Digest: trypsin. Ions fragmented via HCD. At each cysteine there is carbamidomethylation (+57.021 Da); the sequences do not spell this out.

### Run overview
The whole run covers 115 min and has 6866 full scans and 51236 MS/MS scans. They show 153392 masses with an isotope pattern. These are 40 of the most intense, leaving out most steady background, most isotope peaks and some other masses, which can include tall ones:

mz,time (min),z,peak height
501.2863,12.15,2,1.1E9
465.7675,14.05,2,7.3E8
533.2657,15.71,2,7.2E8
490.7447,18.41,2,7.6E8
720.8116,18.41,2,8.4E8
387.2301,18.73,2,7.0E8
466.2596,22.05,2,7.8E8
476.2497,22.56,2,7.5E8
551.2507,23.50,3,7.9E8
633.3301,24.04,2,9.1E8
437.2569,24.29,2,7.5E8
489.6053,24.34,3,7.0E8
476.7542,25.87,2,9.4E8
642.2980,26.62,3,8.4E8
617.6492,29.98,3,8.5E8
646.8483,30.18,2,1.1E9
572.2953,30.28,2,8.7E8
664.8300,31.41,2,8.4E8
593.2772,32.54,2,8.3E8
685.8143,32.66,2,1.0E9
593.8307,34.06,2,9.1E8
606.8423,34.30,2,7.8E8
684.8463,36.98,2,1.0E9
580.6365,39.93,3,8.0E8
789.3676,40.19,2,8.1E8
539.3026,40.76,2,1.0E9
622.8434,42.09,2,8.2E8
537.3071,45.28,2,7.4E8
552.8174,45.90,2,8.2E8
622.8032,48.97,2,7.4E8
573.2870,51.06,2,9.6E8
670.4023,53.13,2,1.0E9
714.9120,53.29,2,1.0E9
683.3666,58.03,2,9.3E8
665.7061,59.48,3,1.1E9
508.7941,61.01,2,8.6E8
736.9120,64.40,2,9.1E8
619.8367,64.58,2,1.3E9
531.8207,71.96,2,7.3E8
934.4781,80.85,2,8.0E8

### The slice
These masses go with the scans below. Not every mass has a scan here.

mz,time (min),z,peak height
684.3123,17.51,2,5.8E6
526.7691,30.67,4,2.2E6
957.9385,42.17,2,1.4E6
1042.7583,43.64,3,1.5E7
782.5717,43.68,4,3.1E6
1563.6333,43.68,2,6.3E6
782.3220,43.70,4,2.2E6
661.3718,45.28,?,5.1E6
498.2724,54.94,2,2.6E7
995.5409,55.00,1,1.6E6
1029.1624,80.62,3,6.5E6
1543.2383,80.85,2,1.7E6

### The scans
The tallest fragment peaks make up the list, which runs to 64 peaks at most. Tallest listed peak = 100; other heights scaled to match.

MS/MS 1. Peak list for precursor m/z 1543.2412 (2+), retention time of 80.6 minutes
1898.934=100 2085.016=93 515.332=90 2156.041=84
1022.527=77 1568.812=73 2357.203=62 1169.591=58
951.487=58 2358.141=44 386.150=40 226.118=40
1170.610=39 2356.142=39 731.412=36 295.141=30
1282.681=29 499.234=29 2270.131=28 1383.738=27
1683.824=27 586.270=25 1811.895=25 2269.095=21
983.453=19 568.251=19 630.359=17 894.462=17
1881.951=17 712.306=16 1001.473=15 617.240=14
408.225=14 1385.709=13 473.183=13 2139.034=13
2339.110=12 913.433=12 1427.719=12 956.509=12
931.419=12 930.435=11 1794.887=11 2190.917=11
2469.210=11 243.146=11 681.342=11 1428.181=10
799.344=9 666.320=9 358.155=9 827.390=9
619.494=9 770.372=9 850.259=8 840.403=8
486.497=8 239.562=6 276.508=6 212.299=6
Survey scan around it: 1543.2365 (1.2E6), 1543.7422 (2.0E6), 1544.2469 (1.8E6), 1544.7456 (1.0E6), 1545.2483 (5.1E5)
Interpreted peaks:
- 515.332: y4
- 630.359: y5 +D
- 731.412: y6 +T
- 894.462: y7 +Y
- 951.487: y8 +G
- 1022.527: y9 +A
- 1169.591: y10 +F
- 1282.681: y11 +L
- 1383.738: y12 +T
- 1568.812: y14 +GQ
- 1683.824: y15 +D
- 1811.895: y16 +Q
- 1898.934: y17 +S
- 2085.016: y18 +W
- 2156.041: y19 +A
- 2269.095: y20 +L
- 2356.142: y21 +S
- 2469.210: y22 +I
- 1427.719: y25++ +PQC
- 617.240: b6
- 930.435: b9 +ISL
- 1001.473: b10 +A
- 1794.887: y16-NH3
- 2139.034: y19-NH3
- 2339.110: y21-NH3
- 712.306: b7-H2O
- 799.344: b8-H2O
- 983.453: b10-H2O
- 226.118: internal-PQ
- 386.150: internal-PQC
- 473.183: internal-SPQC
- 499.234: internal-PQCI
- 586.270: internal-PQCIS
Interpretation: GSSPQCISLAWSQDGQTLFAGYTDNIIR
Reliability: 0.99

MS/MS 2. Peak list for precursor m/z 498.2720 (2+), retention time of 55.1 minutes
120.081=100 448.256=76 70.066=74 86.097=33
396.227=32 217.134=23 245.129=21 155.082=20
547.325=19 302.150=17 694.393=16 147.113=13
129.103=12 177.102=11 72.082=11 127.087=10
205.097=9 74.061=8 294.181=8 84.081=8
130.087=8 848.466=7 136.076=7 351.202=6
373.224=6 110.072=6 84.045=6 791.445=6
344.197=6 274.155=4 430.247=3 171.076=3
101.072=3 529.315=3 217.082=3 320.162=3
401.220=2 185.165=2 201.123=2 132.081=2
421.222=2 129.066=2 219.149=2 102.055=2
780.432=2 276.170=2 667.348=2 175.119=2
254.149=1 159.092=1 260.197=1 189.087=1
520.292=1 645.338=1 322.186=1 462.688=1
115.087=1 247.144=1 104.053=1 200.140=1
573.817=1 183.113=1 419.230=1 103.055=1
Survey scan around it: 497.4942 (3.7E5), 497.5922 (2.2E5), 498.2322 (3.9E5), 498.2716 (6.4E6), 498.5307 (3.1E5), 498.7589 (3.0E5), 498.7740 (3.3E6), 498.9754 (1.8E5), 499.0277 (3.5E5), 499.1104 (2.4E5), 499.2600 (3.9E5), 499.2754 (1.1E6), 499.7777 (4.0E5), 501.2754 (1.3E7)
Interpreted peaks:
- 147.113: y1 +K
- 294.181: y2 +F
- 351.202: y3 +G
- 448.256: y4 +P
- 547.325: y5 +V
- 694.393: y6 +F
- 791.445: y7 +P
- 396.227: y7++
- 848.466: y8 +G
- 205.097: b2 +FG
- 302.150: b3 +P
- 645.338: b6 +FVP
- 129.103: y1-H2O
- 130.087: y1-NH3
- 276.170: y2-H2O
- 430.247: y4-H2O
- 177.102: a2
- 274.155: a3
- 127.087: internal-GP-CO
- 155.082: internal-GP
- 217.134: internal-PF-CO
- 219.149: internal-FV-CO
- 245.129: internal-PF
- 247.144: internal-FV
- 254.149: internal-VPG
- 344.197: internal-PFV
- 401.220: internal-GPFV
- 70.066: immonium P
- 72.082: immonium V
- 84.081: immonium K-NH3
- 120.081: immonium F
Interpretation: FGPFVPGFK
Reliability: 0.99

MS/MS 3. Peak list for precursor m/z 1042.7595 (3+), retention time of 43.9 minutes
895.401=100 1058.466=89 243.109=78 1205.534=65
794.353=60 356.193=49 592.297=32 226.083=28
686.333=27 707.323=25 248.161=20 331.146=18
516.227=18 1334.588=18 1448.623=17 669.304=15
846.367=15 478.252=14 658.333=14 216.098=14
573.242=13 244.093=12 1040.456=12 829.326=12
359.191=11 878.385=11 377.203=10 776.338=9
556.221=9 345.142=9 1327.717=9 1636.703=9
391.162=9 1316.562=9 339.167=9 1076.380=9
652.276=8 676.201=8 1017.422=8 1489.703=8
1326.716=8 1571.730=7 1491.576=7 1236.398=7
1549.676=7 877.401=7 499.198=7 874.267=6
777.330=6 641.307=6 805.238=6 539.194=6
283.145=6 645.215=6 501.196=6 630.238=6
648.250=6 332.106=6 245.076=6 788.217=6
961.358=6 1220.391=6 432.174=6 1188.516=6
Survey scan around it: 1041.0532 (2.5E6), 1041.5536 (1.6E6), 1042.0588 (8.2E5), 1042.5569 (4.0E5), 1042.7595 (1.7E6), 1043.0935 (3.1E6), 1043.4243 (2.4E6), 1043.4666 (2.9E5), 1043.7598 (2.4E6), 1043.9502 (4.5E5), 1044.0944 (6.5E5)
Interpreted peaks:
- 248.161: y2 +TK
- 377.203: y3 +E
- 478.252: y4 +T
- 592.297: y5 +N
- 707.323: y6 +D
- 794.353: y7 +S
- 895.401: y8 +T
- 1058.466: y9 +Y
- 1205.534: y10 +F
- 1334.588: y11 +E
- 1448.623: y12 +N
- 1549.676: y13 +T
- 1636.703: y14 +S
- 243.109: b2 +NQ
- 356.193: b3 +L
- 516.227: b4 +C
- 573.242: b5 +G
- 686.333: b6 +L
- 846.367: b7 +C
- 1017.422: b9 +GN
- 359.191: y3-H2O
- 776.338: y7-H2O
- 777.330: y7-NH3
- 877.401: y8-H2O
- 878.385: y8-NH3
- 1040.456: y9-H2O
- 1188.516: y10-NH3
- 1316.562: y11-H2O
- 226.083: b2-NH3
- 339.167: b3-NH3
- 499.198: b4-NH3
- 556.221: b5-NH3
- 669.304: b6-NH3
- 829.326: b7-NH3
- 658.333: a6
- 216.098: internal-TN
- 244.093: internal-NE
- 245.076: internal-DE
- 331.146: internal-LCG
- 332.106: internal-CGN
- 345.142: internal-TNE
- 391.162: internal-NEF
- 432.174: internal-ESTN
Interpretation: NQLCGLCGNNDDESTNEFYTSDNTETK
Reliability: 0.99

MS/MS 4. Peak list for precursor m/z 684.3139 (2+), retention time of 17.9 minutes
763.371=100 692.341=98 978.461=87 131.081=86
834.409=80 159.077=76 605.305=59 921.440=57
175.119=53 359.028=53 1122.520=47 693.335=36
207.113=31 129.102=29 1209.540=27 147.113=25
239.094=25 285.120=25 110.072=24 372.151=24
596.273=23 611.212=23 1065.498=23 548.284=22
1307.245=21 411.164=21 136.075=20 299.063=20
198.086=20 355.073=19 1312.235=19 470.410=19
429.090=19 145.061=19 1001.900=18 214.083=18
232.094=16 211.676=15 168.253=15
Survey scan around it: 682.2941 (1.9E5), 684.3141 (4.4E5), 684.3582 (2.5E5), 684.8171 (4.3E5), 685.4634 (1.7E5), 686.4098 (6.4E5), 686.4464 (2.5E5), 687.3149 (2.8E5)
Interpreted peaks:
- 175.119: y1 +R
- 548.284: y4 +PFE
- 605.305: y5 +G
- 692.341: y6 +S
- 763.371: y7 +A
- 834.409: y8 +A
- 921.440: y9 +S
- 978.461: y10 +G
- 1065.498: y11 +S
- 1122.520: y12 +G
- 1209.540: y13 +S
- 159.077: b2 +SA
- 596.273: y13-H2O++
- 285.120: b4-H2O
- 372.151: b5-H2O
- 131.081: a2
- 145.061: internal-SG
- 214.083: internal-SGS-H2O
- 232.094: internal-SGS
Interpretation: SASGSGSAASGPFER
Reliability: 0.99

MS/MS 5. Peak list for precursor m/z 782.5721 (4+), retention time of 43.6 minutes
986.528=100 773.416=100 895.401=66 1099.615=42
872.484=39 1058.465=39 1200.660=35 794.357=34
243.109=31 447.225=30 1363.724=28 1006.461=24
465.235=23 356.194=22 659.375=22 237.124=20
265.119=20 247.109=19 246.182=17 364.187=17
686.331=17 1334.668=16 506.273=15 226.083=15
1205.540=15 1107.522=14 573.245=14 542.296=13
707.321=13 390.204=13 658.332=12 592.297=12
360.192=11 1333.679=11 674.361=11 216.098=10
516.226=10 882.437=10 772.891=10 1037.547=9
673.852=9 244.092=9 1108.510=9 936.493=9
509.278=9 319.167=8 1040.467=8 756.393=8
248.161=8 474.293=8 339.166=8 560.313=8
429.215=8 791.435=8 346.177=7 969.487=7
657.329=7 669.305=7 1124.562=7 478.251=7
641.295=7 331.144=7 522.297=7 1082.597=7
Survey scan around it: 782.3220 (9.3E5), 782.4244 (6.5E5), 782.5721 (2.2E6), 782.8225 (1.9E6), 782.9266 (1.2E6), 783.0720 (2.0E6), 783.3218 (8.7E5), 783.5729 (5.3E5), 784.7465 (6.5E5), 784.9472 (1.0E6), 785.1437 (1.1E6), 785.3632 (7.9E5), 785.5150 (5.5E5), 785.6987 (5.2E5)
Interpreted peaks:
- 248.161: y2 +TK
- 478.251: y4 +TE
- 592.297: y5 +N
- 707.321: y6 +D
- 794.357: y7 +S
- 895.401: y8 +T
- 1058.465: y9 +Y
- 1205.540: y10 +F
- 243.109: b2 +NQ
- 356.194: b3 +L
- 516.226: b4 +C
- 573.245: b5 +G
- 686.331: b6 +L
- 226.083: b2-NH3
- 339.166: b3-NH3
- 669.305: b6-NH3
- 658.332: a6
- 331.144: internal-LCG
Interpretation: NQLCGLCGNNDDESTNEFYTSDNTETK selected as M+1
Reliability: 0.95

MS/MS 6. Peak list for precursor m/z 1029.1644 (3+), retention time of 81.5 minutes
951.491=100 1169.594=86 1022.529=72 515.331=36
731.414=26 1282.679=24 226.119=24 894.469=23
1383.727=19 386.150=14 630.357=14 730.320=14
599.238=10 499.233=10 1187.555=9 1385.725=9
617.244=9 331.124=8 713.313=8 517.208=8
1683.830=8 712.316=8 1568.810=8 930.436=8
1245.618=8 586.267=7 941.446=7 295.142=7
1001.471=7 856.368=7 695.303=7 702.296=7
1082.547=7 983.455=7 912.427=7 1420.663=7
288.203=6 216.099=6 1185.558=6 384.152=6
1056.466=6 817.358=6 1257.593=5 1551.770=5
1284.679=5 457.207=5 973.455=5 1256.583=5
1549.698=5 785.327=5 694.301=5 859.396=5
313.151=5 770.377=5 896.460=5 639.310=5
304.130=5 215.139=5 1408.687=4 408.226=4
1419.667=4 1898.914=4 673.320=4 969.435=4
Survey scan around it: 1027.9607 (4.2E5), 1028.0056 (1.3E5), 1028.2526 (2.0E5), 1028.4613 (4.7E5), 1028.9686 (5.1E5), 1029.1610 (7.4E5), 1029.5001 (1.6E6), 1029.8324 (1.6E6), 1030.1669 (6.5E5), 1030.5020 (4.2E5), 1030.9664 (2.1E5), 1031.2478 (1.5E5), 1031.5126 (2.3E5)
The same neutral mass as scan 1, in a different charge state. The peaks in common include scan 1's y8, y9, y10, y11, y12, y14, y15 and y17.
Interpreted peaks:
- 288.203: y2 +IR
- 515.331: y4 +NI
- 630.357: y5 +D
- 894.469: y7 +YT
- 951.491: y8 +G
- 1022.529: y9 +A
- 1169.594: y10 +F
- 1282.679: y11 +L
- 1383.727: y12 +T
- 1568.810: y14 +GQ
- 1683.830: y15 +D
- 1898.914: y17 +SQ
- 457.207: b5
- 730.320: b7 +CI
- 817.358: b8 +S
- 930.436: b9 +L
- 1001.471: b10 +A
- 1187.555: b11 +W
- 1551.770: y14-NH3
- 941.446: y17-NH3++
- 712.316: b7-H2O
- 912.427: b9-H2O
- 983.455: b10-H2O
- 1256.583: b12-H2O
- 215.139: internal-TL
- 216.099: internal-SQ
- 226.119: internal-PQ
- 295.142: internal-SPQ-H2O
- 313.151: internal-SPQ
- 331.124: internal-SQD
- 386.150: internal-PQC
- 499.233: internal-PQCI
- 517.208: internal-WSQD
- 586.267: internal-PQCIS
- 1257.593: b12-H2O iso1
Interpretation: GSSPQCISLAWSQDGQTLFAGYTDNIIR
Reliability: 0.99

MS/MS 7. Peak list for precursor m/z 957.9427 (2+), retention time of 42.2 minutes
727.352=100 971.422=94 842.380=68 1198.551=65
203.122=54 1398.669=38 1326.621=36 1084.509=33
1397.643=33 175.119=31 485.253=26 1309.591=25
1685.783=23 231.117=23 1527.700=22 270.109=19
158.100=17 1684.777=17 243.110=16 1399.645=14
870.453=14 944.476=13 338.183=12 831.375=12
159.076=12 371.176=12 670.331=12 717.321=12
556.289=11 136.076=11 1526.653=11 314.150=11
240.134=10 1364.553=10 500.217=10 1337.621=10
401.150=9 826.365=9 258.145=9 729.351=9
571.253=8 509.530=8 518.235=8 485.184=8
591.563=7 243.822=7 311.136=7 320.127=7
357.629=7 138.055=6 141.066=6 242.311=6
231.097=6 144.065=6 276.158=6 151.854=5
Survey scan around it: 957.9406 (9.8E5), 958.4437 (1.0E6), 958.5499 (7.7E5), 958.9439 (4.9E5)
Interpreted peaks:
- 175.119: y1 +R
- 338.183: y2 +Y
- 485.253: y3 +F
- 556.289: y4 +A
- 670.331: y5 +N
- 727.352: y6 +G
- 842.380: y7 +N(deam)
- 971.422: y8 +E
- 1084.509: y9 +I
- 1198.551: y10 +N
- 1326.621: y11 +Q
- 1397.643: y12 +A
- 1684.777: y15 +GTE
- 231.117: b2 +MV
- 518.235: b5 +GTE
- 717.321: b7 +AQ
- 831.375: b8 +N
- 1309.591: y11-NH3
- 371.176: b4-H2O
- 500.217: b5-H2O
- 571.253: b6-H2O
- 203.122: a2
- 141.066: internal-GT-H2O
- 159.076: internal-GT
- 231.097: internal-TE
- 240.134: internal-VGT-H2O
- 243.110: internal-QN
- 258.145: internal-VGT
- 136.076: immonium Y
- 1685.783: y15 iso1
Interpretation: MVGTEAQNIEN(deam)GNAFYR
Reliability: 0.99

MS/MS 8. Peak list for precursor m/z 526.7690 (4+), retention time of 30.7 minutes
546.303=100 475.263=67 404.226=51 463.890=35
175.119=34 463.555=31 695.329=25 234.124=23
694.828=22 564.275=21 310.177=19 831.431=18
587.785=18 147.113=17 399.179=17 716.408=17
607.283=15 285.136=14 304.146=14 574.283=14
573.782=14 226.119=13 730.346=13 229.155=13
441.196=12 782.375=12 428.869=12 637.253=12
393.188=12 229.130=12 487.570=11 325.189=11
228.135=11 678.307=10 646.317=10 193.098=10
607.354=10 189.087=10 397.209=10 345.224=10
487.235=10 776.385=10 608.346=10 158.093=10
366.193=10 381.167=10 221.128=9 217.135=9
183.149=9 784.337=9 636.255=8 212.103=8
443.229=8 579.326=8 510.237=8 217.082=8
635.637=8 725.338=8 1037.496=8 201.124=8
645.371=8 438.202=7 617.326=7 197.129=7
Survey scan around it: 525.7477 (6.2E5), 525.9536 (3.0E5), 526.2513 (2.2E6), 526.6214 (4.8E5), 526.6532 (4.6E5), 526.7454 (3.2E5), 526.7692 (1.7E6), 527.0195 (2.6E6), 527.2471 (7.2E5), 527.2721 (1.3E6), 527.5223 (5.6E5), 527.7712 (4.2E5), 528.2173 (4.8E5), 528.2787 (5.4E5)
Interpreted peaks:
- 175.119: y1 +R
- 404.226: y4 +GTA
- 475.263: y5 +A
- 546.303: y6 +A
- 645.371: y7 +V
- 716.408: y8 +A
- 831.431: y9 +D
- 399.179: b3 +NFH
- 782.375: b6 +FVH
- 1037.496: b9 +PSA
- 587.785: b10++ +H
- 694.828: b12++ +VD
- 463.555: b12+++
- 730.346: b13++ +A
- 487.235: b13+++
- 158.093: y1-NH3
- 229.130: y2-NH3
- 381.167: b3-H2O
- 234.124: a2
- 285.136: internal-FH
- 393.188: internal-HPSA
- 607.283: internal-PSAHVD
- 463.890: b12+++ iso1
- 487.570: b13+++ iso1
- 695.329: b12++ iso1
Interpretation: NFHFVHPSAHVDAVAAGTAR
Reliability: 0.99

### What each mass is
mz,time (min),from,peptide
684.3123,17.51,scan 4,SASGSGSAASGPFER
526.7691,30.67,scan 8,NFHFVHPSAHVDAVAAGTAR
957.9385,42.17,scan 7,MVGTEAQNIEN(deam)GNAFYR
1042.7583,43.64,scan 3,NQLCGLCGNNDDESTNEFYTSDNTETK
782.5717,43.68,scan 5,NQLCGLCGNNDDESTNEFYTSDNTETK selected as M+1
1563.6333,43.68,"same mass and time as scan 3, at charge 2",NQLCGLCGNNDDESTNEFYTSDNTETK
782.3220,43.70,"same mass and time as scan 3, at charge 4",NQLCGLCGNNDDESTNEFYTSDNTETK
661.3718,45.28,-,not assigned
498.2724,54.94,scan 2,FGPFVPGFK
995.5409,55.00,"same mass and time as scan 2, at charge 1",FGPFVPGFK
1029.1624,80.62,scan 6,GSSPQCISLAWSQDGQTLFAGYTDNIIR
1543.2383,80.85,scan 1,GSSPQCISLAWSQDGQTLFAGYTDNIIR